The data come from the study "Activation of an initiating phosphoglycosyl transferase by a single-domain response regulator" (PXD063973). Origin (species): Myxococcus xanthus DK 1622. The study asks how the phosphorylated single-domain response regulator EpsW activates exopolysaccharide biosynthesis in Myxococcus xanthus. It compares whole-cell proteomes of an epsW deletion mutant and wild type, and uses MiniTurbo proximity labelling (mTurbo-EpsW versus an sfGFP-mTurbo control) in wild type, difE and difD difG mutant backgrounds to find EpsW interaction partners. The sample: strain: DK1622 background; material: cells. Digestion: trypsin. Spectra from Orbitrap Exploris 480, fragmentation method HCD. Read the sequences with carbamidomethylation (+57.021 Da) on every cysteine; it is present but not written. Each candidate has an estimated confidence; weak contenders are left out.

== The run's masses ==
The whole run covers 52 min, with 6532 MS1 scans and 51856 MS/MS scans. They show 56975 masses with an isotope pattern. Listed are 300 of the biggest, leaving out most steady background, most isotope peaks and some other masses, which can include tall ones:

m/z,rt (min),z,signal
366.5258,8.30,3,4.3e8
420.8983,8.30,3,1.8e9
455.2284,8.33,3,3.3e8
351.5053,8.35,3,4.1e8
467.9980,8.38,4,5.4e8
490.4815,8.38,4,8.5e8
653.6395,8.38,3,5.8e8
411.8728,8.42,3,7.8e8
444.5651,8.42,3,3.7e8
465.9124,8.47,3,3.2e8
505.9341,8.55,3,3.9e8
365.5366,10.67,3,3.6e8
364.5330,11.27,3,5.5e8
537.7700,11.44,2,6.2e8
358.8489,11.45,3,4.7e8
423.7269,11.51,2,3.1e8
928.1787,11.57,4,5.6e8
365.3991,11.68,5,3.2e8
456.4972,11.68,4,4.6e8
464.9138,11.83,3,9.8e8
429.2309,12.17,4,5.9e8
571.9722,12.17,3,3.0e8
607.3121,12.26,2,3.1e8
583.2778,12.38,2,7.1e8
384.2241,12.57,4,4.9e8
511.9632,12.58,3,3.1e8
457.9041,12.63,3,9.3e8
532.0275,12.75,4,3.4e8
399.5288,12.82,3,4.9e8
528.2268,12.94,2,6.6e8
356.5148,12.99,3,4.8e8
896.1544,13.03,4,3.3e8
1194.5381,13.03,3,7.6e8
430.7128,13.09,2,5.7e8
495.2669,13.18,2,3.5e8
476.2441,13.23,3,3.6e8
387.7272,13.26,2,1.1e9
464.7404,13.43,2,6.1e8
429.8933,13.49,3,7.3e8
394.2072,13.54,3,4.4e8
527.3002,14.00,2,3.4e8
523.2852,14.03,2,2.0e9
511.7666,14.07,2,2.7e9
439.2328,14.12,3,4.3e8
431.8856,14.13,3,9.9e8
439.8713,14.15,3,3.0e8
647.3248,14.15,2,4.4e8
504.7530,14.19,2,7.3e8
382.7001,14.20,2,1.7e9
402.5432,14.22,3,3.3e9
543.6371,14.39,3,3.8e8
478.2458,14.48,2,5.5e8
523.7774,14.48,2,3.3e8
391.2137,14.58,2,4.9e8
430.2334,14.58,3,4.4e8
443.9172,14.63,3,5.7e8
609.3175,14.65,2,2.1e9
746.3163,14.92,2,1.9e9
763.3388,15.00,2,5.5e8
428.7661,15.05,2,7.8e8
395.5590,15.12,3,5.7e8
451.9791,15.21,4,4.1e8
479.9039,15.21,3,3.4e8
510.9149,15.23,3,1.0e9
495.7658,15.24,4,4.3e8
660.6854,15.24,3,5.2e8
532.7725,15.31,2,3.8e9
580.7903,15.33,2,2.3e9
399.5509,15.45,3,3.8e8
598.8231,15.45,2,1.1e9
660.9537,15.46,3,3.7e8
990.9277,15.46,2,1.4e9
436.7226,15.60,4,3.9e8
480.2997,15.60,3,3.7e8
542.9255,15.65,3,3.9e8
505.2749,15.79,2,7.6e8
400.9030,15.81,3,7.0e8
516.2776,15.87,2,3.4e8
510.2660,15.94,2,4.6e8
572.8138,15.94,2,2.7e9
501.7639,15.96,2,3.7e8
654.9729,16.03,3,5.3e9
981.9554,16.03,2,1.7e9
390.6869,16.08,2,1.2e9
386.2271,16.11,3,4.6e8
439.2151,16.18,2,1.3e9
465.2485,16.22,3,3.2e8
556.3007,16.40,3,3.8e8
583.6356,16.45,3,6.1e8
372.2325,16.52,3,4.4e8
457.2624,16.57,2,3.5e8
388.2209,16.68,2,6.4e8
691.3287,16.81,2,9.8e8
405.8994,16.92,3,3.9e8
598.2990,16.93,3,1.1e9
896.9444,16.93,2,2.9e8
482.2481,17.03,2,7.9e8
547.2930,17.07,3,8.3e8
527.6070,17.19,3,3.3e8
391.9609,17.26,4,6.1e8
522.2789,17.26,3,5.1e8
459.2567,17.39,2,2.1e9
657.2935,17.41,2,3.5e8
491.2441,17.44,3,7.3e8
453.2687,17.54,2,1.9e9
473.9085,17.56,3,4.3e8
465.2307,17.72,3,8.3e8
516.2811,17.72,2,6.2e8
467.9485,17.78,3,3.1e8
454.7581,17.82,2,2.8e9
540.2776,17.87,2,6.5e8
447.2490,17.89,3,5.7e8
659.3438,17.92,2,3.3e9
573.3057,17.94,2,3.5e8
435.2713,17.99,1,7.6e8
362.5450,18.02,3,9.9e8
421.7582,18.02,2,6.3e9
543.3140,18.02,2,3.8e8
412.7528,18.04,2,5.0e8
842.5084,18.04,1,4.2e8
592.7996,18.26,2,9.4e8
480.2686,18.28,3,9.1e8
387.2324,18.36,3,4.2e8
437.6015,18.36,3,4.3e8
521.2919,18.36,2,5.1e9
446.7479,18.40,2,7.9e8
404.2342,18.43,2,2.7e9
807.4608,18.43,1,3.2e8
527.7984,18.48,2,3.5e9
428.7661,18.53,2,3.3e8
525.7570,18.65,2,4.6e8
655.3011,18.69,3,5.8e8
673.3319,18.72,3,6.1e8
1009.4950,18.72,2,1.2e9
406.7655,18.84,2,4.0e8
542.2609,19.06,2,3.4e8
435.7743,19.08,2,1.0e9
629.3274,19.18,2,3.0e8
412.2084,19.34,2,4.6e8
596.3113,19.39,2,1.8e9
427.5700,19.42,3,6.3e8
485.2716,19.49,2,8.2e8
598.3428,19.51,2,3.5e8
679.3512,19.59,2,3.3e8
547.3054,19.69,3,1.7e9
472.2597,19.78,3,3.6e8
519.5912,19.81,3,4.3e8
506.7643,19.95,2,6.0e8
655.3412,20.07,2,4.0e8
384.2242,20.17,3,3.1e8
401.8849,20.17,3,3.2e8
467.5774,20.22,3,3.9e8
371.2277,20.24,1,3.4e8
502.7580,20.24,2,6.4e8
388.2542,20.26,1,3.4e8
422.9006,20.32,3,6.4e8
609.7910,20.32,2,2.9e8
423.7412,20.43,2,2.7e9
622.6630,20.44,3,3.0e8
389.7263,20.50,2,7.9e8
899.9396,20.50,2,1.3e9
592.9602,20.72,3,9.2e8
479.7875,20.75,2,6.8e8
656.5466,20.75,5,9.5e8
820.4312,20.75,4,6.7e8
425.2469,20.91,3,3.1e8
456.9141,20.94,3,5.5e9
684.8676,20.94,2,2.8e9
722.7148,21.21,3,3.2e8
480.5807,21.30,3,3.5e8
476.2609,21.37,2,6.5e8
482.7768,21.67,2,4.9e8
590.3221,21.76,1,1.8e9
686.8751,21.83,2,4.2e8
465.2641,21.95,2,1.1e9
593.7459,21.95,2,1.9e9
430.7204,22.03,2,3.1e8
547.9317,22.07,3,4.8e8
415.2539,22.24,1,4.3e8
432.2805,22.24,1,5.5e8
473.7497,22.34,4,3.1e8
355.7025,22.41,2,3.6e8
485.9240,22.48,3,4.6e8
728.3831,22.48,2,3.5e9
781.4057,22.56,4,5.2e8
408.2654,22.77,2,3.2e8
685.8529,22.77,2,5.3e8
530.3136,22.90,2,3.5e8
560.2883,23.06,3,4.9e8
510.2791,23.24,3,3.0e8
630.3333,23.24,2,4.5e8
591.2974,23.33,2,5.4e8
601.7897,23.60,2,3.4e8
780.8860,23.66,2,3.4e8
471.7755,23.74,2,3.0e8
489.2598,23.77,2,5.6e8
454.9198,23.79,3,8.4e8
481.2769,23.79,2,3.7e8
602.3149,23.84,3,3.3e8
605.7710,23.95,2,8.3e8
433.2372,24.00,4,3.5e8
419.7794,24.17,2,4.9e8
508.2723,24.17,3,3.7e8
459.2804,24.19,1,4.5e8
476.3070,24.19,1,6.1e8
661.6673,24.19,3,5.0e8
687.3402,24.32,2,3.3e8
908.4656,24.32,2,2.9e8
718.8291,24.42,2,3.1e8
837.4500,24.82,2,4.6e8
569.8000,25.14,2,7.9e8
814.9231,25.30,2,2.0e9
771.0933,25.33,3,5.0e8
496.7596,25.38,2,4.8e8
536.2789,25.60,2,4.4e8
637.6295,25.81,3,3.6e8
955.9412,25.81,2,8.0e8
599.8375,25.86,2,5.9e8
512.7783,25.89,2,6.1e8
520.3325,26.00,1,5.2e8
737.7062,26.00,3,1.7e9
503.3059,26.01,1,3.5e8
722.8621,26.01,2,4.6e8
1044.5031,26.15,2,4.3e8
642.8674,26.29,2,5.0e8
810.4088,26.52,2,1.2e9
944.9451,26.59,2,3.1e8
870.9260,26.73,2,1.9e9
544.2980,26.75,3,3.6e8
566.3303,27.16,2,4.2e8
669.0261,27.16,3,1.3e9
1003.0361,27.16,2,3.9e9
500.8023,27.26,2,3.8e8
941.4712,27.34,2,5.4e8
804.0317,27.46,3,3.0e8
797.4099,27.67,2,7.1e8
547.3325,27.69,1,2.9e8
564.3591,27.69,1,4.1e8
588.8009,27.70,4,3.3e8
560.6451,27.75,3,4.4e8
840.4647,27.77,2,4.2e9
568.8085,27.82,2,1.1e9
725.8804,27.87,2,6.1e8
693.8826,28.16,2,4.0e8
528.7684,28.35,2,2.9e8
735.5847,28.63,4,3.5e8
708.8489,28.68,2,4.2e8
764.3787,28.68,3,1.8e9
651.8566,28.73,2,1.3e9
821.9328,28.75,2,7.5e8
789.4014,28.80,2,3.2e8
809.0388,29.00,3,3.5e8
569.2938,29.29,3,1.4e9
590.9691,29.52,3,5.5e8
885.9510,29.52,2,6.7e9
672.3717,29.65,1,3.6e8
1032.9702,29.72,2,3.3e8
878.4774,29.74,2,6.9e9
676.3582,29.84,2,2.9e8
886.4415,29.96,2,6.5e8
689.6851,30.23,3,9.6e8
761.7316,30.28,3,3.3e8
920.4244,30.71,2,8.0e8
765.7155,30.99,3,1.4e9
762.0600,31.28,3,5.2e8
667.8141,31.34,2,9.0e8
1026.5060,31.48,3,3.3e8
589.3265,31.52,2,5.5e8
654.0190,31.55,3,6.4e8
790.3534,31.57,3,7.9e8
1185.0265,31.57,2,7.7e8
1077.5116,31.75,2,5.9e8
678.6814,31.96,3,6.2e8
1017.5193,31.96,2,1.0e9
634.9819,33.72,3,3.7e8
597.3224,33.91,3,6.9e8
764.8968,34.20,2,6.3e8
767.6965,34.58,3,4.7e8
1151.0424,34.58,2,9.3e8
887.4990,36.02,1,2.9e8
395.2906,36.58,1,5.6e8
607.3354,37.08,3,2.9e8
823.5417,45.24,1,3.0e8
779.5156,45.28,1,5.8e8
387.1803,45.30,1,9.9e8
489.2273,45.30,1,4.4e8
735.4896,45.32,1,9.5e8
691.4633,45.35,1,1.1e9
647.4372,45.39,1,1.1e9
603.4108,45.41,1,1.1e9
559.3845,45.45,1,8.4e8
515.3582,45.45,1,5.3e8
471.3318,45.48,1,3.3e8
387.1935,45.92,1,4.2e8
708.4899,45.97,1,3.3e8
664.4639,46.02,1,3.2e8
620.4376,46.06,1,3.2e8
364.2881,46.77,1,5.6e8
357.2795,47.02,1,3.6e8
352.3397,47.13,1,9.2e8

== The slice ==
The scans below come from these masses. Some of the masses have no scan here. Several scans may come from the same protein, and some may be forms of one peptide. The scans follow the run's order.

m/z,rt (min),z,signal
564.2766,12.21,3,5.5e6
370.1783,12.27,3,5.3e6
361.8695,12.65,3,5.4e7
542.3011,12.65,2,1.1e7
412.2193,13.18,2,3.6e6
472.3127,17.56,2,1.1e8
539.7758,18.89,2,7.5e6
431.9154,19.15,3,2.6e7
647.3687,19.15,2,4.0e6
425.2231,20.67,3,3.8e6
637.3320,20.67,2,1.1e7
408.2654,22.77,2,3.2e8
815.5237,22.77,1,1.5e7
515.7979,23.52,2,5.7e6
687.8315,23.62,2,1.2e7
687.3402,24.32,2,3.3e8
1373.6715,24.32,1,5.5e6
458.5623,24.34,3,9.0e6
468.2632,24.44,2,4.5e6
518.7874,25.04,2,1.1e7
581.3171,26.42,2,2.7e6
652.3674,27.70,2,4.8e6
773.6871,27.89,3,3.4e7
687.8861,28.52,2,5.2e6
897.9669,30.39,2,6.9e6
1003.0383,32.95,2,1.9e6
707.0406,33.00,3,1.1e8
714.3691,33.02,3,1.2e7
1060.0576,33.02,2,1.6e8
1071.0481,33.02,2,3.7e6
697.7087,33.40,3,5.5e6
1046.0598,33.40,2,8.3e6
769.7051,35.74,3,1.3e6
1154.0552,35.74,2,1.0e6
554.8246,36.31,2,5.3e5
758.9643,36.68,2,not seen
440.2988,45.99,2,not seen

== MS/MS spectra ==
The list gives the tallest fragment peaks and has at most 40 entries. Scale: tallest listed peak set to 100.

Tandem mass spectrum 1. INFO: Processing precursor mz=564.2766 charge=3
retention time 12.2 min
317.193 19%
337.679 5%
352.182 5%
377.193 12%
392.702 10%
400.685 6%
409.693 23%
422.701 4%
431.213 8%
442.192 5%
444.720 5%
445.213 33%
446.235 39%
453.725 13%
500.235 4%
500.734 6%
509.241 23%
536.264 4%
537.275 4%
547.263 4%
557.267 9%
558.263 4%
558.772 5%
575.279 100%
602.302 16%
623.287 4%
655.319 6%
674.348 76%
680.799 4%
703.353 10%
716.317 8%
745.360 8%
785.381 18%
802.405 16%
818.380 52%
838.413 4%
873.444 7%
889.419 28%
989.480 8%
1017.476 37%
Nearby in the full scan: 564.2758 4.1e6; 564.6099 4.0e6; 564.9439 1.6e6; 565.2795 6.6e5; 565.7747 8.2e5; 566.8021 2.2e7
Identified fragments: [(317.193, "y3 +AAR"), (446.235, "y4 +E"), (575.279, "y5 +E"), (674.348, "y6 +V"), (337.679, "y6^2"), (802.405, "y7 +Q"), (873.444, "y8 +A"), (377.193, "b3 +YGR"), (602.302, "b6 +PGA"), (703.353, "b7 +T"), (352.182, "b7^2"), (818.380, "b8 +D"), (409.693, "b8^2"), (889.419, "b9 +A"), (445.213, "b9^2"), (1017.476, "b10 +Q"), (509.241, "b10^2"), (558.772, "b11^2 +V"), (557.267, "y5-H2O"), (785.381, "y7-NH3"), (392.702, "y7-H2O^2"), (400.685, "b8-H2O^2"), (500.235, "b10-H2O^2"), (989.480, "a10"), (442.192, "int. PGATD")]
Shortlist:
1) YGRPGATDAQVEEAAR: firm
From: Efflux ABC transporter, permease/ATP-binding protein (MXAN_1097, Q1DDB6)

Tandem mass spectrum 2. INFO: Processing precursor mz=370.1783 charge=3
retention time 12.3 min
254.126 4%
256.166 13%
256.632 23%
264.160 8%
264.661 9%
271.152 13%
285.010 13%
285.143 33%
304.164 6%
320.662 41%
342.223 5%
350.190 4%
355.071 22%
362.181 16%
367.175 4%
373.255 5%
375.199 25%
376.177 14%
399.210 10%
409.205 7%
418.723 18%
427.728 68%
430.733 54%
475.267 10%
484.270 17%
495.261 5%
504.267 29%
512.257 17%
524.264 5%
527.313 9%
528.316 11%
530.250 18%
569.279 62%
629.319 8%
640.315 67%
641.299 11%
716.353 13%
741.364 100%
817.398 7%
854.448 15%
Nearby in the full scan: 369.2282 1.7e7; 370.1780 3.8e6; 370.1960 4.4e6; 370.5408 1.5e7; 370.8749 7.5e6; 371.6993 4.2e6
Identified fragments: [(399.210, "y3 +SHR"), (530.250, "y4 +M"), (629.319, "y5 +V"), (716.353, "y6 +S"), (817.398, "y7 +T"), (409.205, "y7^2")]
Shortlist:
1) AGYTSVMSHR: good
From: Enolase (eno, Q1D401)
Further peaks fit a co-eluting peptide: AALLTAGHAER [z=3] - b3 256.166, y2 304.164, y3 375.199, y4 512.257, y5 569.279, y6 640.315, y7 741.364, y8 854.448

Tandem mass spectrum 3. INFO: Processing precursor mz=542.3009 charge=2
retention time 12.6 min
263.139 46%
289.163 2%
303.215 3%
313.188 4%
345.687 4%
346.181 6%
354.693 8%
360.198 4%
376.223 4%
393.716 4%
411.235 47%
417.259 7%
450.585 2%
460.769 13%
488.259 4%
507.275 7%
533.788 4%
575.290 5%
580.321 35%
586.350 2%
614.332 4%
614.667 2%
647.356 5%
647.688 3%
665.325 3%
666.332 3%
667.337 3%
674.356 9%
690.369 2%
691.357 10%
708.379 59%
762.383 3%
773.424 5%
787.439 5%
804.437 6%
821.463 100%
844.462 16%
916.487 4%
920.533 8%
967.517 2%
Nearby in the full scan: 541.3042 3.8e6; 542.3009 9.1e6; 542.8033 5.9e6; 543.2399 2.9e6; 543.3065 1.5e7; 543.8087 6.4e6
Identified fragments: [(303.215, "y2 +KR"), (417.259, "y3 +N"), (580.321, "y4 +Y"), (708.379, "y5 +Q"), (354.693, "y5^2"), (821.463, "y6 +I"), (411.235, "y6^2"), (920.533, "y7 +V"), (460.769, "y7^2"), (263.139, "b2 +YV"), (376.223, "b3 +I"), (691.357, "y5-NH3"), (346.181, "y5-NH3^2"), (804.437, "y6-NH3"), (533.788, "parent-NH3^2")]
Shortlist:
1) YVIQYNKR: firm
From: Mutual gliding-motility protein MglA (mglA, Q1DB04)

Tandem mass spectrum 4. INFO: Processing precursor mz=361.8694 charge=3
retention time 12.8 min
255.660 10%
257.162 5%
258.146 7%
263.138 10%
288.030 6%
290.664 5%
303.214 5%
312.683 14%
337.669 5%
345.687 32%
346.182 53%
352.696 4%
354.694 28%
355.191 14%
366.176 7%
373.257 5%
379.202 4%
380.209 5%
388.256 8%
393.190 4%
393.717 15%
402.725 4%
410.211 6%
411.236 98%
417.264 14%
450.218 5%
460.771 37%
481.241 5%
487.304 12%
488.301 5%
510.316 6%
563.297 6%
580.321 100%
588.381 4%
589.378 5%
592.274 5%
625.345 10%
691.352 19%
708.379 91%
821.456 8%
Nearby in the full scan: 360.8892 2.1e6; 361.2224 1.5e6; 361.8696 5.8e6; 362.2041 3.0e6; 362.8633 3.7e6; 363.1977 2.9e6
The same neutral mass as scan 3, in a different charge state and at about the same time. Recurring here: scan 3's y2, y3, y4, y5, y5^2, y6, y6^2 and y7^2.
Identified fragments: [(303.214, "y2 +KR"), (417.264, "y3 +N"), (580.321, "y4 +Y"), (290.664, "y4^2"), (708.379, "y5 +Q"), (354.694, "y5^2"), (821.456, "y6 +I"), (411.236, "y6^2"), (460.771, "y7^2 +V"), (263.138, "b2 +YV"), (563.297, "y4-NH3"), (691.352, "y5-NH3"), (346.182, "y5-NH3^2"), (402.725, "y6-NH3^2")]
Shortlist:
1) YVIQYNKR: firm
From: Mutual gliding-motility protein MglA (mglA, Q1DB04)

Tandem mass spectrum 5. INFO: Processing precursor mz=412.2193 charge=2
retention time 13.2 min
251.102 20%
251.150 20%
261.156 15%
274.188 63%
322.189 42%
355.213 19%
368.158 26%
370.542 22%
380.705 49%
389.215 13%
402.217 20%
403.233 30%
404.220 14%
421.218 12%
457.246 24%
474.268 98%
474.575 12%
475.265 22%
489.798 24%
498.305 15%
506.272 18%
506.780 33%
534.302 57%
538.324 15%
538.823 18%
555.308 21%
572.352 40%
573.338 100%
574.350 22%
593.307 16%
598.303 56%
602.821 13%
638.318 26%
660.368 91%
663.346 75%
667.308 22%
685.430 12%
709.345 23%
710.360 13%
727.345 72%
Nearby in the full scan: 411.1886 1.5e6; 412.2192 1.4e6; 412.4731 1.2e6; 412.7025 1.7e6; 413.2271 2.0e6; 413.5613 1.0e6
Identified fragments: [(403.233, "y3 +VER"), (474.268, "y4 +A"), (573.338, "y5 +V"), (660.368, "y6 +S"), (251.102, "b2 +YS"), (457.246, "y4-NH3")]
Shortlist:
1) YSVAVER: good
From: Efflux ABC transporter, permease/ATP-binding protein (MXAN_1097, Q1DDB6)

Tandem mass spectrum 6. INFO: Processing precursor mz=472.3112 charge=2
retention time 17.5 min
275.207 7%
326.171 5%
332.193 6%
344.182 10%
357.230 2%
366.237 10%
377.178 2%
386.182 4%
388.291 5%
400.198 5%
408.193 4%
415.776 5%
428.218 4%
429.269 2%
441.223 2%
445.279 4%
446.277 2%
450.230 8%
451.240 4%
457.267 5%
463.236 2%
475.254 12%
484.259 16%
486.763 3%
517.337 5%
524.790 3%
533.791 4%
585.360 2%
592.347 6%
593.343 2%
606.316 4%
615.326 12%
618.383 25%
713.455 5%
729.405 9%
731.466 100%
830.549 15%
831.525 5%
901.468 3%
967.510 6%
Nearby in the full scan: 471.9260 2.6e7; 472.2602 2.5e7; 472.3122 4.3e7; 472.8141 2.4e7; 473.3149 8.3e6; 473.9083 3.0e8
Identified fragments: [(275.207, "y2 +KK"), (388.291, "y3 +L"), (517.337, "y4 +E"), (618.383, "y5 +T"), (731.466, "y6 +L"), (366.237, "y6^2"), (830.549, "y7 +V"), (415.776, "y7^2"), (713.455, "y6-H2O"), (357.230, "y6-H2O^2"), (326.171, "int. LTE-H2O"), (344.182, "int. LTE"), (457.267, "int. LTEL")]
Shortlist:
1) LVLTELKK: firm
From: Mutual gliding-motility protein MglA (mglA, Q1DB04)
Further peaks fit a co-eluting peptide: AIYVHTHFLGGAK [z=3] - y4 332.193, y5 445.279, y6 592.347, y7 729.405, y9 967.510

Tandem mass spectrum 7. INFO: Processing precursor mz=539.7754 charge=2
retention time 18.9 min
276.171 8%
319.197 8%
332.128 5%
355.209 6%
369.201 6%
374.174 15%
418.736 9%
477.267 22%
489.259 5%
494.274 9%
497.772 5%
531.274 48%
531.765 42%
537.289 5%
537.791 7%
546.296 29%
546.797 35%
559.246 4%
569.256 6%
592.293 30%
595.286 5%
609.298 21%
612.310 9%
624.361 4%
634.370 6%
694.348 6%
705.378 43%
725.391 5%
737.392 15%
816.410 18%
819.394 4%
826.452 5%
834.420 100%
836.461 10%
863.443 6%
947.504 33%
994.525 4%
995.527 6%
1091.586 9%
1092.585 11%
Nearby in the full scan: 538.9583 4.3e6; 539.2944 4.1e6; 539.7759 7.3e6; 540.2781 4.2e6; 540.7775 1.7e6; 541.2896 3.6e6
Identified fragments: [(319.197, "y3 +ATK"), (477.267, "y5 +GT"), (592.293, "y6 +D"), (705.378, "y7 +L"), (834.420, "y8 +E"), (947.504, "y9 +L"), (374.174, "b3 +MLE"), (816.410, "y8-H2O")]
Shortlist:
1) MLELDGTATK: firm
From: Enolase (eno, Q1D401)

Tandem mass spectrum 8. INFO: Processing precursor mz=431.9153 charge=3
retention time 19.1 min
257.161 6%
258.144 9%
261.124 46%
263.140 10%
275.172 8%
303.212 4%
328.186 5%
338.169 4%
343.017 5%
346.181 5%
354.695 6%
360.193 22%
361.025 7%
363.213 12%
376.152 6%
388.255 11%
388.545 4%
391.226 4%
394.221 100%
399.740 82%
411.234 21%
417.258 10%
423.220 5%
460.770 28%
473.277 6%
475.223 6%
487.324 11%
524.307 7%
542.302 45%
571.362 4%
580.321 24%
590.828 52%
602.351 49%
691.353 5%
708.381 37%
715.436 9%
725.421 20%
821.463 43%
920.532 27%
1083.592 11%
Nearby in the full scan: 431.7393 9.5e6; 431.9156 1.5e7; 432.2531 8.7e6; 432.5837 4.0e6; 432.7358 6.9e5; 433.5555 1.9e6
Compared with scan 3, the neutral mass is about 210.14 Da heavier. Shared peaks include scan 3's y3, y4, y5, y5^2, y6, y6^2, y7 and y7^2. Moved by the same mass: that scan's b2 to 473.277 (b4 here).
Identified fragments: [(303.212, "y2 +KR"), (417.258, "y3 +N"), (580.321, "y4 +Y"), (708.381, "y5 +Q"), (354.695, "y5^2"), (821.463, "y6 +I"), (411.234, "y6^2"), (920.532, "y7 +V"), (460.770, "y7^2"), (1083.592, "y8 +Y"), (542.302, "y8^2"), (590.828, "y9^2 +P"), (394.221, "y9^3"), (473.277, "b4"), (691.353, "y5-NH3"), (346.181, "y5-NH3^2"), (261.124, "int. PY"), (263.140, "int. YV"), (360.193, "int. PYV")]
Shortlist:
1) IPYVIQYNKR: firm
From: Mutual gliding-motility protein MglA (mglA, Q1DB04)
Further peaks fit a co-eluting peptide: M(ox)IDVLQK [z=2] - y2 275.172, b3 376.152, y3 388.255, b4 475.223, y4 487.324, y5 602.351, y6 715.436

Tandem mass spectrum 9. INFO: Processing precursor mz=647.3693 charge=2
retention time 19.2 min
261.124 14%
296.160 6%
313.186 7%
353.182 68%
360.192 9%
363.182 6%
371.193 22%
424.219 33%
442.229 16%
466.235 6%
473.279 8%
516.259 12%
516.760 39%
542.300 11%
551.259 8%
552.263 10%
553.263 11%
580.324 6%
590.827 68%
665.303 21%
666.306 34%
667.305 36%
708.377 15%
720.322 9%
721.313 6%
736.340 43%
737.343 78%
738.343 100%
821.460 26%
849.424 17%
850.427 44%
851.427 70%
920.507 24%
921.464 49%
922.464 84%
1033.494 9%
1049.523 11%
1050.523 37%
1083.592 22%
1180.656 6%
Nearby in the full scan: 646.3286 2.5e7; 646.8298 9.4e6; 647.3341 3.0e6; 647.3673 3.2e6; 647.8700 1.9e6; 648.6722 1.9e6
Same neutral mass as scan 8, in a different charge state and at about the same time. Recurring here: scan 8's b4, y4, y5, y6, y8, y8^2 and y9^2.
Identified fragments: [(580.324, "y4"), (708.377, "y5 +Q"), (821.460, "y6 +I"), (1083.592, "y8 +YV"), (542.300, "y8^2"), (1180.656, "y9 +P"), (590.827, "y9^2"), (473.279, "b4")]
Shortlist:
1) IPYVIQYNKR: good
From: Mutual gliding-motility protein MglA (mglA, Q1DB04)
Further peaks fit a co-eluting peptide: ELQALANSTGMR [z=2] - y3 363.182, b3 371.193, b4 442.229, y5 551.259, y6 665.303, y7 736.340, y8 849.424

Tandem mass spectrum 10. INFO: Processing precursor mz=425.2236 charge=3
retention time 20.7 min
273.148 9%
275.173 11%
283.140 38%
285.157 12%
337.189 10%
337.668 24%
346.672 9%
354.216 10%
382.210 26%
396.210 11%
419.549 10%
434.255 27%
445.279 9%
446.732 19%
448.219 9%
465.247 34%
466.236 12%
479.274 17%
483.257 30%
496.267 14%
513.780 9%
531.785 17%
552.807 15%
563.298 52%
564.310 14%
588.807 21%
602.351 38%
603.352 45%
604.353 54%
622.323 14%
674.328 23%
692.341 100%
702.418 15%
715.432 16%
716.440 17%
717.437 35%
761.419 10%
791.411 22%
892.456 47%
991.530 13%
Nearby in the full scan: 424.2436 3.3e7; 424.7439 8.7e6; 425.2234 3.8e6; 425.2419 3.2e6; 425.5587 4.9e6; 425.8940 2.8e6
Identified fragments: [(434.255, "y3 +MRK"), (563.298, "y4 +E"), (692.341, "y5 +E"), (346.672, "y5^2"), (791.411, "y6 +V"), (396.210, "y6^2"), (892.456, "y7 +T"), (446.732, "y7^2"), (991.530, "y8 +V"), (496.267, "y8^2"), (531.785, "y9^2 +A"), (588.807, "y10^2 +N"), (283.140, "b3 +PNA"), (382.210, "b4 +V"), (483.257, "b5 +T"), (273.148, "y4-H2O^2"), (674.328, "y5-H2O"), (337.668, "y5-H2O^2"), (465.247, "b5-H2O"), (564.310, "b6-H2O"), (354.216, "a4"), (419.549, "parent-NH3^3"), (285.157, "int. NAV")]
Shortlist:
1) PNAVTVEEMRK: firm
From: Mutual gliding-motility protein MglA (mglA, Q1DB04)

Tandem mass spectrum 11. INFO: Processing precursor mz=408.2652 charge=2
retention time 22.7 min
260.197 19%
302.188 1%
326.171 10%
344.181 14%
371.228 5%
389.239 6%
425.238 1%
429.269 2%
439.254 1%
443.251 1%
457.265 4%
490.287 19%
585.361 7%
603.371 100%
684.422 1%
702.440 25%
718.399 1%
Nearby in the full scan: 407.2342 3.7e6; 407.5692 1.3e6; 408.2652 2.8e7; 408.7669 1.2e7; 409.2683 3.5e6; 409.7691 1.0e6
Compared with scan 6, the neutral mass is about 128.09 Da lighter. Moved by the same mass, divided by the ion's charge: scan 6's y3 to 260.197 (y2 here), y4 to 389.239 (y3 here), y5 to 490.287 (y4 here), y6 to 603.371 (y5 here), y6^2 to 302.188 (y5^2 here).
Identified fragments: [(260.197, "y2 +LK"), (389.239, "y3 +E"), (490.287, "y4 +T"), (603.371, "y5 +L"), (302.188, "y5^2"), (702.440, "y6 +V"), (371.228, "y3-H2O"), (585.361, "y5-H2O"), (684.422, "y6-H2O"), (326.171, "int. LTE-H2O"), (344.181, "int. LTE"), (443.251, "int. VLTE"), (457.265, "int. LTEL")]
Shortlist:
1) LVLTELK: firm
From: Mutual gliding-motility protein MglA (mglA, Q1DB04)

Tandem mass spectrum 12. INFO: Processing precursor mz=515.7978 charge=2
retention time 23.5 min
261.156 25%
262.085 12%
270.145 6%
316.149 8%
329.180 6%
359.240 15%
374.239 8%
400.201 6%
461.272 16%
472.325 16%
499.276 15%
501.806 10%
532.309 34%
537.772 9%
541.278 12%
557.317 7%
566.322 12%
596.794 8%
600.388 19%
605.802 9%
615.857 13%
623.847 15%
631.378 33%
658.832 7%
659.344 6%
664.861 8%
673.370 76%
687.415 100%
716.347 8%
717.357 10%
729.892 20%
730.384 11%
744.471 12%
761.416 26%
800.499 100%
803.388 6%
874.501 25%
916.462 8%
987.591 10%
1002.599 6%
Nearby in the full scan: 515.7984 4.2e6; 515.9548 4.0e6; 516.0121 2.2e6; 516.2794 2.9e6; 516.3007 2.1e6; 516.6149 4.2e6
Identified fragments: [(359.240, "y3 +LAR"), (472.325, "y4 +I"), (600.388, "y5 +Q"), (687.415, "y6 +S"), (800.499, "y7 +I"), (329.180, "int. ISQ")]
Shortlist:
1) TEISQILAR: firm
From: Enolase (eno, Q1D401)
Further peaks fit a co-eluting peptide: AQTCVDKIVASIGGK [z=3] - y3 261.156, y4 374.239, y5 461.272, y6 532.309, y7 631.378, b8 916.462, y10 987.591

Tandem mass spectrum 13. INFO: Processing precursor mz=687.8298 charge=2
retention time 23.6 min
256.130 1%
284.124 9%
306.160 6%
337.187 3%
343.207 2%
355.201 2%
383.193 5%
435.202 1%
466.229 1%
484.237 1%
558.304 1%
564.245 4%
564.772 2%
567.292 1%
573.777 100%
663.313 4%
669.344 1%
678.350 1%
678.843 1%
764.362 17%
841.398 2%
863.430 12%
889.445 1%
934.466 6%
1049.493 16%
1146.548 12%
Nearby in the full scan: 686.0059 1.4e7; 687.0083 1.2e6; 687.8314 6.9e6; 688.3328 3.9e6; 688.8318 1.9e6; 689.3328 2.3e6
Identified fragments: [(306.160, "y2 +MR"), (435.202, "y3 +E"), (564.245, "y4 +E"), (663.313, "y5 +V"), (764.362, "y6 +T"), (863.430, "y7 +V"), (934.466, "y8 +A"), (1049.493, "y9 +N(deam)"), (1146.548, "y10 +P"), (573.777, "y10^2"), (564.772, "y10-H2O^2"), (284.124, "int. PN(deam)A"), (383.193, "int. PN(deam)AV"), (484.237, "int. PN(deam)AVT")]
Shortlist:
1) DLPN(deam)AVTVEEMR: firm
From: Mutual gliding-motility protein MglA (mglA, Q1DB04)

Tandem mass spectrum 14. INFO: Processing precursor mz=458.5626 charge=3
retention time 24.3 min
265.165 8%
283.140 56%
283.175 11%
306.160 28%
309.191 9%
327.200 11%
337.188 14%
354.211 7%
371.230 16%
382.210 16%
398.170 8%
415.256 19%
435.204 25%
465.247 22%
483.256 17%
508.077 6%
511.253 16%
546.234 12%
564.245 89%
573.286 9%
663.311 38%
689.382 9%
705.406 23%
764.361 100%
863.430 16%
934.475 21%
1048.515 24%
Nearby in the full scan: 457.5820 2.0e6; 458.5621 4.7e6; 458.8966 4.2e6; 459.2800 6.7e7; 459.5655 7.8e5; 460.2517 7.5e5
Against scan 13, this peptide measures about 0.98 Da lighter. Recurring here: that scan's y2, y3, y4, y5, y6, y7 and y8. Shifted by that mass, divided by the ion's charge: that scan's y9 to 1048.515, y10^2 to 573.286.
Identified fragments: [(306.160, "y2 +MR"), (435.204, "y3 +E"), (564.245, "y4 +E"), (663.311, "y5 +V"), (764.361, "y6 +T"), (863.430, "y7 +V"), (934.475, "y8 +A"), (1048.515, "y9 +N"), (573.286, "y10^2 +P"), (511.253, "b5"), (546.234, "y4-H2O"), (483.256, "a5"), (283.140, "int. PNA"), (371.230, "int. AVTV"), (382.210, "int. PNAV")]
Shortlist:
1) DLPNAVTVEEMR: firm
From: Mutual gliding-motility protein MglA (mglA, Q1DB04)

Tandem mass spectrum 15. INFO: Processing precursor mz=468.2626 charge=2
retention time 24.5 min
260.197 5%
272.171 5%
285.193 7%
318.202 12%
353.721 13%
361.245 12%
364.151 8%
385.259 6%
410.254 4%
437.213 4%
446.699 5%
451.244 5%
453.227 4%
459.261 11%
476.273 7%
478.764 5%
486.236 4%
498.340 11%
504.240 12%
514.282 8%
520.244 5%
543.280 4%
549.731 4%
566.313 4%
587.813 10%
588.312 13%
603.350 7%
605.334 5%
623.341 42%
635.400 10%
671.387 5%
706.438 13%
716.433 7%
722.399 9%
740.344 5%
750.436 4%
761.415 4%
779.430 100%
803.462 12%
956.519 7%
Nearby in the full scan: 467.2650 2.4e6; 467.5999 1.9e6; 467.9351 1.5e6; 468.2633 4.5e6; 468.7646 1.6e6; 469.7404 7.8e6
Identified fragments: [(260.197, "y2 +LK"), (361.245, "y3 +T"), (476.273, "y4 +D"), (623.341, "y5 +F"), (779.430, "y7 +GV"), (605.334, "y5-H2O"), (761.415, "y7-H2O"), (459.261, "parent-H2O^2"), (364.151, "int. FDT")]
Shortlist:
1) GVGVFDTLK: firm
From: Mutual gliding-motility protein MglA (mglA, Q1DB04)

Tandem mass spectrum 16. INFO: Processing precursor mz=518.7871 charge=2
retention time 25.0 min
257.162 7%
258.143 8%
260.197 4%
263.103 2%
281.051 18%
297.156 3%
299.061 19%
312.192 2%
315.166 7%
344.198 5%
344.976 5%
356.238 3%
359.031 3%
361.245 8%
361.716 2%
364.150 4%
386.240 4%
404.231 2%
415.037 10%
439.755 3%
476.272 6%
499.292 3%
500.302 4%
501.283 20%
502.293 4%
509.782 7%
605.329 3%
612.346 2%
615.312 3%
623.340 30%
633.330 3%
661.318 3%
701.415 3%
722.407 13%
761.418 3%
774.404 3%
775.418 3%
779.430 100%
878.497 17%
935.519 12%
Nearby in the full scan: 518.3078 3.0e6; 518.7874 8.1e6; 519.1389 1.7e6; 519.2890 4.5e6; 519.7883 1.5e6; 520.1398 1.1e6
Compared with scan 15, the neutral mass is about 101.05 Da heavier. The peaks in common include scan 15's y2, y3, y4, y5 and y7.
Identified fragments: [(260.197, "y2 +LK"), (361.245, "y3 +T"), (476.272, "y4 +D"), (623.340, "y5 +F"), (722.407, "y6 +V"), (779.430, "y7 +G"), (878.497, "y8 +V"), (439.755, "y8^2"), (935.519, "y9 +G"), (258.143, "b3 +TGV"), (315.166, "b4 +G"), (605.329, "y5-H2O"), (761.418, "y7-H2O"), (297.156, "b4-H2O"), (509.782, "parent-H2O^2"), (263.103, "int. FD"), (364.150, "int. FDT")]
Shortlist:
1) TGVGVFDTLK: firm
From: Mutual gliding-motility protein MglA (mglA, Q1DB04)

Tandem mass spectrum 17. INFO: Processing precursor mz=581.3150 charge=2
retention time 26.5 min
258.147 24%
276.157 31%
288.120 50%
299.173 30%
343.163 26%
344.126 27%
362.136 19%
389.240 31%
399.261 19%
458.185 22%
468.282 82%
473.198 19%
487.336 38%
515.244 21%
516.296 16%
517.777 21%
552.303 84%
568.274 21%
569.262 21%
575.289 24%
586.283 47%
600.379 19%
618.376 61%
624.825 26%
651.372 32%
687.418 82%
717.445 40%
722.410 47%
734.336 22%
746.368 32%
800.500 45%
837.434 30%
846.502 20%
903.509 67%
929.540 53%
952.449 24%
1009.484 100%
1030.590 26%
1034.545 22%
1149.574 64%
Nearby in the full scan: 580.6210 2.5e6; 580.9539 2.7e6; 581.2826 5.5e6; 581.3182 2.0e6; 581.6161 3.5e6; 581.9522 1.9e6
Against scan 12, this peptide measures about 131.03 Da heavier. Recurring here: scan 12's y5, y6 and y7.
Identified fragments: [(600.379, "y5"), (687.418, "y6 +S"), (800.500, "y7 +I"), (929.540, "y8 +E"), (1030.590, "y9 +T"), (362.136, "b3 +MTE"), (344.126, "b3-H2O")]
Shortlist:
1) MTEISQILAR: good
From: Enolase (eno, Q1D401)
Further peaks fit a co-eluting peptide: SEALNAFGNDAVYIEK [z=3] - y2 276.157, b3 288.120, y3 389.240, b5 515.244, y4 552.303, b6 586.283, y5 651.372, y6 722.410, y7 837.434

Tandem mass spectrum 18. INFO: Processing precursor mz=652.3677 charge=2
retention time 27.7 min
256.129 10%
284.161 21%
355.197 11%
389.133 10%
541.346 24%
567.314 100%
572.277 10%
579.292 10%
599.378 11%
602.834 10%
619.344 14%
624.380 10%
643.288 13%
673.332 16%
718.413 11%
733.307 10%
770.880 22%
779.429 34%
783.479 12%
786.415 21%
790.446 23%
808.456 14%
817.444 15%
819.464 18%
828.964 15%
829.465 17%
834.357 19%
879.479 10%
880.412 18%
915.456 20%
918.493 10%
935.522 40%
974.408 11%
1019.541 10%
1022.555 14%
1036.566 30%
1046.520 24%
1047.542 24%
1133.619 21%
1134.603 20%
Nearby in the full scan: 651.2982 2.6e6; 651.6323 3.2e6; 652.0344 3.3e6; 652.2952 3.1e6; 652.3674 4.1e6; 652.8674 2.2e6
Identified fragments: [(779.429, "y7"), (935.522, "y9 +GV"), (1036.566, "y10 +T"), (1133.619, "y11 +P"), (567.314, "y11^2"), (602.834, "y12^2 +A"), (918.493, "y9-NH3"), (1019.541, "y10-NH3"), (256.129, "int. PTG"), (355.197, "int. PTGV")]
Shortlist:
1) VAPTGVGVFDTLK: good
From: Mutual gliding-motility protein MglA (mglA, Q1DB04)

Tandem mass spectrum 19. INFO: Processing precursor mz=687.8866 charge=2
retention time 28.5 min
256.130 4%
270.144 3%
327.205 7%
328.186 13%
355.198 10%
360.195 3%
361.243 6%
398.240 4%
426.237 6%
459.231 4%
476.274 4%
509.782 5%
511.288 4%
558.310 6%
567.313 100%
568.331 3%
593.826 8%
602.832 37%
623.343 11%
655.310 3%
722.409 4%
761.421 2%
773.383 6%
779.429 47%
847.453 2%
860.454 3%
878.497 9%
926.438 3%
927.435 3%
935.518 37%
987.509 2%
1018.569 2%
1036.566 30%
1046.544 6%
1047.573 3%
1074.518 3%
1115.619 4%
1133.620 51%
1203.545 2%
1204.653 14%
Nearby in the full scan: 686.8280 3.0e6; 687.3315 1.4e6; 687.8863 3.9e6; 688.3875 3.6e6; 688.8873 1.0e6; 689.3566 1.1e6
Compared with scan 18, this peptide measures about 71.04 Da heavier. Shared peaks include that scan's y7, y9, y10, y11, y11^2 and y12^2.
Identified fragments: [(361.243, "y3 +TLK"), (476.274, "y4 +D"), (623.343, "y5 +F"), (722.409, "y6 +V"), (779.429, "y7 +G"), (878.497, "y8 +V"), (935.518, "y9 +G"), (1036.566, "y10 +T"), (1133.620, "y11 +P"), (567.313, "y11^2"), (1204.653, "y12 +A"), (602.832, "y12^2"), (761.421, "y7-H2O"), (509.782, "y10-H2O^2"), (558.310, "y11-H2O^2"), (593.826, "y12-H2O^2"), (256.130, "int. PTG"), (270.144, "int. APT"), (355.198, "int. PTGV"), (511.288, "int. PTGVGV")]
Shortlist:
1) AVAPTGVGVFDTLK: firm
From: Mutual gliding-motility protein MglA (mglA, Q1DB04)

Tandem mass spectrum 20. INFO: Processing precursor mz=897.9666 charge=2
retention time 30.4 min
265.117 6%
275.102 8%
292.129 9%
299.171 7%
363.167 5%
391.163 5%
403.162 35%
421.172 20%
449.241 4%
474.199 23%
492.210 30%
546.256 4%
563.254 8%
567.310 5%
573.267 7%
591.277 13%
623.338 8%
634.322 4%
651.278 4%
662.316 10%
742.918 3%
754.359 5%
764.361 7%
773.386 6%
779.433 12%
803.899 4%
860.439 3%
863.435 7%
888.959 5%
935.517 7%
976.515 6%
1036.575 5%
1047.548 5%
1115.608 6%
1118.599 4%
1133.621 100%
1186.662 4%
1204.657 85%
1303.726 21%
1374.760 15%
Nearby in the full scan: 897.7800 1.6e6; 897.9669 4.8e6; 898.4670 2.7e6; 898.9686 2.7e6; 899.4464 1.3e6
Relative to scan 19, the neutral mass is about 420.16 Da heavier. Recurring here: scan 19's y5, y7, y9, y10, y11, y11^2 and y12.
Identified fragments: [(623.338, "y5"), (779.433, "y7 +GV"), (935.517, "y9 +GV"), (1036.575, "y10 +T"), (1133.621, "y11 +P"), (567.310, "y11^2"), (1204.657, "y12 +A"), (1303.726, "y13 +V"), (1374.760, "y14 +A"), (421.172, "b3 +EYQ"), (492.210, "b4 +A"), (591.277, "b5 +V"), (662.316, "b6 +A"), (1115.608, "y11-H2O"), (742.918, "y15-H2O^2"), (275.102, "b2-H2O"), (403.162, "b3-H2O"), (474.199, "b4-H2O"), (573.267, "b5-H2O"), (265.117, "a2"), (634.322, "a6"), (888.959, "parent-H2O^2"), (292.129, "int. YQ"), (299.171, "int. QAV"), (363.167, "int. YQA")]
Shortlist:
1) EYQAVAPTGVGVFDTLK: firm
From: Mutual gliding-motility protein MglA (mglA, Q1DB04)

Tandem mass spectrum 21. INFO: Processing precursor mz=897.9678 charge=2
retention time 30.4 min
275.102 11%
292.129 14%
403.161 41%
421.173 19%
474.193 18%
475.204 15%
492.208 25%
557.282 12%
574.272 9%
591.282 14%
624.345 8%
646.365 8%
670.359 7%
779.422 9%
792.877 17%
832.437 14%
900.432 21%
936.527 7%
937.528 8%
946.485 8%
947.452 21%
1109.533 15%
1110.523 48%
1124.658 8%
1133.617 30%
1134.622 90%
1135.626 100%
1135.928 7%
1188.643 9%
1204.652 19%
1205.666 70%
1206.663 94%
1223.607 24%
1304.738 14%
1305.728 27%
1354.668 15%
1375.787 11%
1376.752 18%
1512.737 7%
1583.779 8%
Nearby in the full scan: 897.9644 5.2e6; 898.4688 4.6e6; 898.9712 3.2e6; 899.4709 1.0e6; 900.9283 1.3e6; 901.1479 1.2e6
The same precursor as scan 20 and at about the same time. The peaks in common include scan 20's b3, b4, b5, y7, y11 and y12.
Identified fragments: [(779.422, "y7"), (1133.617, "y11"), (1204.652, "y12 +A"), (421.173, "b3 +EYQ"), (492.208, "b4 +A"), (591.282, "b5 +V"), (275.102, "b2-H2O"), (403.161, "b3-H2O"), (474.193, "b4-H2O")]
Shortlist:
1) EYQAVAPTGVGVFDTLK: good
From: Mutual gliding-motility protein MglA (mglA, Q1DB04)

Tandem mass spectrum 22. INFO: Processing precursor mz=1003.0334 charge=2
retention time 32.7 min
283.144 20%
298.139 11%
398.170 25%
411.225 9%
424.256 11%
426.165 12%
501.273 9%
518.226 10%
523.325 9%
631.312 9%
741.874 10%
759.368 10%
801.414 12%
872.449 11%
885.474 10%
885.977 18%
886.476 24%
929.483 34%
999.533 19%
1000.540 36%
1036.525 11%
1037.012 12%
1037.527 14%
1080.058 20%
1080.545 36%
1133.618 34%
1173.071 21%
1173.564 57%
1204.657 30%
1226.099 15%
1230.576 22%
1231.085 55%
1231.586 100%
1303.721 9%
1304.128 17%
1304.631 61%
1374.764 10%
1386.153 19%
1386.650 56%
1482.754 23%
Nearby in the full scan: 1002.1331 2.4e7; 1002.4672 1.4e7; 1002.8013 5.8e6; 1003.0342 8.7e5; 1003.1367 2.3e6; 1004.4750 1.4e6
Compared with scan 21, the neutral mass is about 210.13 Da heavier. Recurring here: scan 21's y11 and y12. Shifted by that mass: that scan's b3 to 631.312 (b5 here), b5 to 801.414 (b7 here).
Identified fragments: [(1133.618, "y11"), (1204.657, "y12 +A"), (1303.721, "y13 +V"), (1374.764, "y14 +A"), (631.312, "b5"), (801.414, "b7 +AV"), (872.449, "b8 +A")]
Shortlist:
1) IPEYQAVAPTGVGVFDTLK: tentative
From: Mutual gliding-motility protein MglA (mglA, Q1DB04), if the peptide is right

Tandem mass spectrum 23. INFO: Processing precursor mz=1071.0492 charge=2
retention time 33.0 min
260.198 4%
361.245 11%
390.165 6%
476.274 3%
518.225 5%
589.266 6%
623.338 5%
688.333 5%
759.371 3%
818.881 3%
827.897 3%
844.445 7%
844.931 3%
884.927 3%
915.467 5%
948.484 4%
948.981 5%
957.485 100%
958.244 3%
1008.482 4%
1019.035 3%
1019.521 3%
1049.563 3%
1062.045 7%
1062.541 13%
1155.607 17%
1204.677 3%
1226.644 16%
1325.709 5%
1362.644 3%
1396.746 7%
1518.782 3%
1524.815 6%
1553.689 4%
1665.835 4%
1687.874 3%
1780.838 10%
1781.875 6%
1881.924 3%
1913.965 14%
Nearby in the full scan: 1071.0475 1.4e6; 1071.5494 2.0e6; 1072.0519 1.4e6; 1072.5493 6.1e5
Identified fragments: no assignments
Shortlist: no reliable match

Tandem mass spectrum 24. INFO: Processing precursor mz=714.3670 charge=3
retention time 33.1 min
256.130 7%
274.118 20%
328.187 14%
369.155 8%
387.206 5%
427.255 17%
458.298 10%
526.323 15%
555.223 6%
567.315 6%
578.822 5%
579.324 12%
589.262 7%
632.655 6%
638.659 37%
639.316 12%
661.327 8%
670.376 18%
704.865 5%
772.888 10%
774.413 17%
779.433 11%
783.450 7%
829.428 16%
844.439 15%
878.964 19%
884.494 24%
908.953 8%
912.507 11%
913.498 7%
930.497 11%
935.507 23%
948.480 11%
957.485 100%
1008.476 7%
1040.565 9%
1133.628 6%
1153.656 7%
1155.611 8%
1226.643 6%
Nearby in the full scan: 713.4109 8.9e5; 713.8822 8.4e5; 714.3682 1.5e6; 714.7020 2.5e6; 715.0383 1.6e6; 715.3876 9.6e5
Identified fragments: no assignments
Shortlist: unidentified

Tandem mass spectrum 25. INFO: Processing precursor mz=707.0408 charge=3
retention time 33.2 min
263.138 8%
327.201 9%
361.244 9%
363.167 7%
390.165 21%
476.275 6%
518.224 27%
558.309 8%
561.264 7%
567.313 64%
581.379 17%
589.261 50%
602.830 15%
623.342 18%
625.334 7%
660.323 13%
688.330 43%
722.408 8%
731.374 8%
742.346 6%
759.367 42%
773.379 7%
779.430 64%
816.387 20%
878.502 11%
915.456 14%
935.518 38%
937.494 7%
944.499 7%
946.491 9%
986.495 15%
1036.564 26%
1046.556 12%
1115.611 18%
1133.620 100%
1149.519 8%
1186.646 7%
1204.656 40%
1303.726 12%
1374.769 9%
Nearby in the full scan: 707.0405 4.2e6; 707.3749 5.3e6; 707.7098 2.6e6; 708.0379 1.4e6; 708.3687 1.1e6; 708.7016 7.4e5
Against scan 21, the neutral mass is about 324.18 Da heavier. The peaks in common include that scan's y7, y11 and y12. Moved by the same mass: scan 21's b4 to 816.387 (b7 here), b5 to 915.456 (b8 here).
Identified fragments: [(361.244, "y3 +TLK"), (476.275, "y4 +D"), (623.342, "y5 +F"), (722.408, "y6 +V"), (779.430, "y7 +G"), (878.502, "y8 +V"), (935.518, "y9 +G"), (1036.564, "y10 +T"), (1133.620, "y11 +P"), (567.313, "y11^2"), (1204.656, "y12 +A"), (602.830, "y12^2"), (1303.726, "y13 +V"), (1374.769, "y14 +A"), (946.491, "y18^2"), (816.387, "b7"), (915.456, "b8 +V"), (986.495, "b9 +A"), (1115.611, "y11-H2O"), (558.309, "y11-H2O^2"), (1186.646, "y12-H2O"), (937.494, "y18-H2O^2"), (363.167, "int. YQA"), (390.165, "int. PEY"), (518.224, "int. PEYQ"), (589.261, "int. PEYQA"), (688.330, "int. PEYQAV")]
Shortlist:
1) NIPEYQAVAPTGVGVFDTLK: firm
From: Mutual gliding-motility protein MglA (mglA, Q1DB04)

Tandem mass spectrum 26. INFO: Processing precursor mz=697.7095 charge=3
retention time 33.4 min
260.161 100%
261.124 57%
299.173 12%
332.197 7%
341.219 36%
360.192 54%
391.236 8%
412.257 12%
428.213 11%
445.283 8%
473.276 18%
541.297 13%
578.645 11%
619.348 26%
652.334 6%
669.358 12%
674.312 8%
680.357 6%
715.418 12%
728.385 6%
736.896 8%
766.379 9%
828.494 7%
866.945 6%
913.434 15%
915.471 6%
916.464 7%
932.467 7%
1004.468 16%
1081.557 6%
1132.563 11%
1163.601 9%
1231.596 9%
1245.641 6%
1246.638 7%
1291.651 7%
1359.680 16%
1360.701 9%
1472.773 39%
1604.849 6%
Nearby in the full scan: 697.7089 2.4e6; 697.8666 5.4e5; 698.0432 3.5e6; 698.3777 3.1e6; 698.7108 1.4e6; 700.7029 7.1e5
Identified fragments: [(260.161, "y2 +IQ"), (619.348, "y5 +PYV"), (341.219, "b3 +INL"), (412.257, "b4 +A"), (541.297, "b5 +E"), (669.358, "b6 +Q"), (1004.468, "b9 +GYD"), (1231.596, "b11 +LN"), (1359.680, "b12 +K"), (680.357, "b12^2"), (1472.773, "b13 +I"), (736.896, "b13^2"), (866.945, "b15^2 +PY"), (652.334, "b6-NH3"), (728.385, "b13-NH3^2"), (261.124, "int. PY"), (299.173, "int. NLA"), (360.192, "int. PYV"), (428.213, "int. NLAE"), (473.276, "int. IPYV")]
Shortlist:
1) INLAEQGYDLNKIPYVIQ: firm
From: Mutual gliding-motility protein MglA (mglA, Q1DB04)

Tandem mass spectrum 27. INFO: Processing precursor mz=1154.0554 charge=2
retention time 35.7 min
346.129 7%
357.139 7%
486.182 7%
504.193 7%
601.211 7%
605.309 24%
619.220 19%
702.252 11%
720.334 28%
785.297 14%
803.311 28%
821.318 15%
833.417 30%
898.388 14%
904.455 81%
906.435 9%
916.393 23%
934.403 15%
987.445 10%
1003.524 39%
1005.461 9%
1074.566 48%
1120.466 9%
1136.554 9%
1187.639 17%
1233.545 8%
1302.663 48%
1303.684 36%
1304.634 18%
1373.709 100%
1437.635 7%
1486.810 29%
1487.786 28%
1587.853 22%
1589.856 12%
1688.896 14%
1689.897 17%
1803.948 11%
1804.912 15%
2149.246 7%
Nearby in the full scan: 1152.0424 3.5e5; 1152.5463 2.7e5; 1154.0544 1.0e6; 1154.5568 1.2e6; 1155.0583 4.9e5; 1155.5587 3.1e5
Identified fragments: [(605.309, "y5"), (720.334, "y6 +D"), (833.417, "y7 +L"), (904.455, "y8 +A"), (1003.524, "y9 +V"), (1074.566, "y10 +A"), (1187.639, "y11 +L"), (1302.663, "y12 +D"), (1373.709, "y13 +A"), (1486.810, "y14 +I"), (1587.853, "y15 +T"), (1688.896, "y16 +T"), (504.193, "b5"), (619.220, "b6 +D"), (821.318, "b8 +TT"), (934.403, "b9 +I"), (1120.466, "b11 +AD"), (1233.545, "b12 +L"), (357.139, "b4-H2O"), (486.182, "b5-H2O"), (601.211, "b6-H2O"), (702.252, "b7-H2O"), (803.311, "b8-H2O"), (916.393, "b9-H2O"), (1689.897, "y16+i")]
Shortlist:
1) SGETEDTTIADLAVALDCGQIK: firm
From: Enolase (eno, Q1D401)

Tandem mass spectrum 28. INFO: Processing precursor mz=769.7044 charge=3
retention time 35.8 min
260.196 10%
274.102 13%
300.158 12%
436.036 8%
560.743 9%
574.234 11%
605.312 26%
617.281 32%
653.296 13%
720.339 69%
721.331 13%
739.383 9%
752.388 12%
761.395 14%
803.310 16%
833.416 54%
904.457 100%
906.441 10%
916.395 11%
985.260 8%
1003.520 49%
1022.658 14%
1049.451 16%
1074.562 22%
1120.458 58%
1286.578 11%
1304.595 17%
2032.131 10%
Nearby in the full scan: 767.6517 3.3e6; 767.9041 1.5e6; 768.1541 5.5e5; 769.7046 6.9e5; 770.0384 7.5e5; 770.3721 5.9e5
Same neutral mass as scan 27, at another charge and at about the same time. Shared peaks include that scan's b11, y5, y6, y7, y8, y9 and y10.
Identified fragments: [(260.196, "y2 +IK"), (605.312, "y5 +CGQ"), (720.339, "y6 +D"), (833.416, "y7 +L"), (904.457, "y8 +A"), (1003.520, "y9 +V"), (1074.562, "y10 +A"), (274.102, "b3 +SGE"), (1120.458, "b11"), (1304.595, "b13 +LA"), (803.310, "b8-H2O"), (916.395, "b9-H2O"), (1286.578, "b13-H2O"), (300.158, "int. IAD")]
Shortlist:
1) SGETEDTTIADLAVALDCGQIK: good
From: Enolase (eno, Q1D401)

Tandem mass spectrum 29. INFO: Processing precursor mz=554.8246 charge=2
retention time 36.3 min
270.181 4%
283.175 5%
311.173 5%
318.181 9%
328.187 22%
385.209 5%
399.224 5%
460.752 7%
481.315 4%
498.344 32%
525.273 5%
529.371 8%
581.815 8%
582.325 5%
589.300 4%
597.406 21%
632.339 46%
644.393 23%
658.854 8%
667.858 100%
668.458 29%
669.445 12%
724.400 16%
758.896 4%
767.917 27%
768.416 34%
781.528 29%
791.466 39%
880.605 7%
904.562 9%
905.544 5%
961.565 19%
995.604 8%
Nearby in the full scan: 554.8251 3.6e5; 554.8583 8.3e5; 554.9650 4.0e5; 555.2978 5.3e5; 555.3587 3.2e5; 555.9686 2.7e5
Identified fragments: [(529.371, "y5"), (644.393, "y6 +D"), (791.466, "y7 +F"), (904.562, "y8 +L"), (961.565, "y9 +G"), (318.181, "b3 +FGL")]
Shortlist:
1) FGLFDGVLIK: firm
From: Probable nicotinate-nucleotide pyrophosphorylase [carboxylating] (nadC, Q1D3Z3)

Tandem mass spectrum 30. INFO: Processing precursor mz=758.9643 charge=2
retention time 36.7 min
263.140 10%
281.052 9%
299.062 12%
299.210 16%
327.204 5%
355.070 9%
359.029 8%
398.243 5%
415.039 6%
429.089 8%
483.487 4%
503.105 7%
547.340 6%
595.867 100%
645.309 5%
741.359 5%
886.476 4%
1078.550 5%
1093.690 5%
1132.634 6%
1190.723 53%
Identified fragments: no assignments
Shortlist: unassigned

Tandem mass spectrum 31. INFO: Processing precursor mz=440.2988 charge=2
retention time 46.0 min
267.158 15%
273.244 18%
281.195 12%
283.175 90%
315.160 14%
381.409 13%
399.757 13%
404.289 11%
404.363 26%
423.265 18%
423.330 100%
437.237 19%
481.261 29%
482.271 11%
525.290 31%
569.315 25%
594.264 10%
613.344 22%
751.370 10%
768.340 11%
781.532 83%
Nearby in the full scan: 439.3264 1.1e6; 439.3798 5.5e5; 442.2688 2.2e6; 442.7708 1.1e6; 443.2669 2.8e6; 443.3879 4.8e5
Identified fragments: no assignments
Shortlist: unknown

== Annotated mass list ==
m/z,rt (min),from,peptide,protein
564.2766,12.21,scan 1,YGRPGATDAQVEEAAR,"Efflux ABC transporter, permease/ATP-binding protein (Q1DDB6)"
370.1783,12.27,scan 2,AGYTSVMSHR,eno
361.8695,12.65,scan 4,YVIQYNKR,mglA
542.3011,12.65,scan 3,YVIQYNKR,mglA
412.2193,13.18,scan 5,YSVAVER,"Efflux ABC transporter, permease/ATP-binding protein (Q1DDB6)"
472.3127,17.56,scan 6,LVLTELKK,mglA
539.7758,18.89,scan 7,MLELDGTATK,eno
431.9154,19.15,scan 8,IPYVIQYNKR,mglA
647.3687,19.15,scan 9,IPYVIQYNKR,mglA
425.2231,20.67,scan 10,PNAVTVEEMRK,mglA
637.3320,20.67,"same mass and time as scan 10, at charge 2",PNAVTVEEMRK,mglA
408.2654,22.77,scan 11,LVLTELK,mglA
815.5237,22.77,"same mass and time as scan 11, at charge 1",LVLTELK,mglA
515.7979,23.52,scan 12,TEISQILAR,eno
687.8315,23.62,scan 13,DLPN(deam)AVTVEEMR,mglA
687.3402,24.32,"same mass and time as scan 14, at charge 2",DLPNAVTVEEMR,mglA
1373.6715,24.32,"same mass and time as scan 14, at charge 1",DLPNAVTVEEMR,mglA
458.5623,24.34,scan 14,DLPNAVTVEEMR,mglA
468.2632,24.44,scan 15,GVGVFDTLK,mglA
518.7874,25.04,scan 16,TGVGVFDTLK,mglA
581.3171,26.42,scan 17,MTEISQILAR,eno
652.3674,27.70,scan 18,VAPTGVGVFDTLK,mglA
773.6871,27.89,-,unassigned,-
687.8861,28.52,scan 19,AVAPTGVGVFDTLK,mglA
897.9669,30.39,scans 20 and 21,EYQAVAPTGVGVFDTLK,mglA
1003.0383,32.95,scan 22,IPEYQAVAPTGVGVFDTLK (uncertain),"mglA, if the peptide is right"
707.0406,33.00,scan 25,NIPEYQAVAPTGVGVFDTLK,mglA
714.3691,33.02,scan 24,unassigned,-
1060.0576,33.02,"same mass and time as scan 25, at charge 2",NIPEYQAVAPTGVGVFDTLK,mglA
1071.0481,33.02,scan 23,unassigned,-
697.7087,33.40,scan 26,INLAEQGYDLNKIPYVIQ,mglA
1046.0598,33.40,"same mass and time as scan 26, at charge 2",INLAEQGYDLNKIPYVIQ,mglA
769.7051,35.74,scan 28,SGETEDTTIADLAVALDCGQIK,eno
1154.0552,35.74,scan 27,SGETEDTTIADLAVALDCGQIK,eno
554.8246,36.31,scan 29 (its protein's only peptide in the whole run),FGLFDGVLIK,nadC (rests on one peptide)
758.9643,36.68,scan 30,unassigned,-
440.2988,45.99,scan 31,unassigned,-

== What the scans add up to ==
- Scans 1 and 5: 2 peptides of Efflux ABC transporter, permease/ATP-binding protein (MXAN_1097, Q1DDB6). These scans cover residues 235-241 and 445-460 of its 588 residues.
- Scans 2, 7, 12, 17, 27 and 28: 5 peptides of Enolase (eno, Q1D401). These scans cover residues 1-10, 94-103 and 359-390 of its 432 residues.
- Scans 3, 4, 6, 8, 9, 10, 11, 13, 14, 15, 16, 18, 19, 20, 21, 25 and 26: 13 peptides of Mutual gliding-motility protein MglA (mglA, Q1DB04). These scans cover residues 122-156, 162-181 and 186-193 of its 195 residues. Scan 22 may belong here too.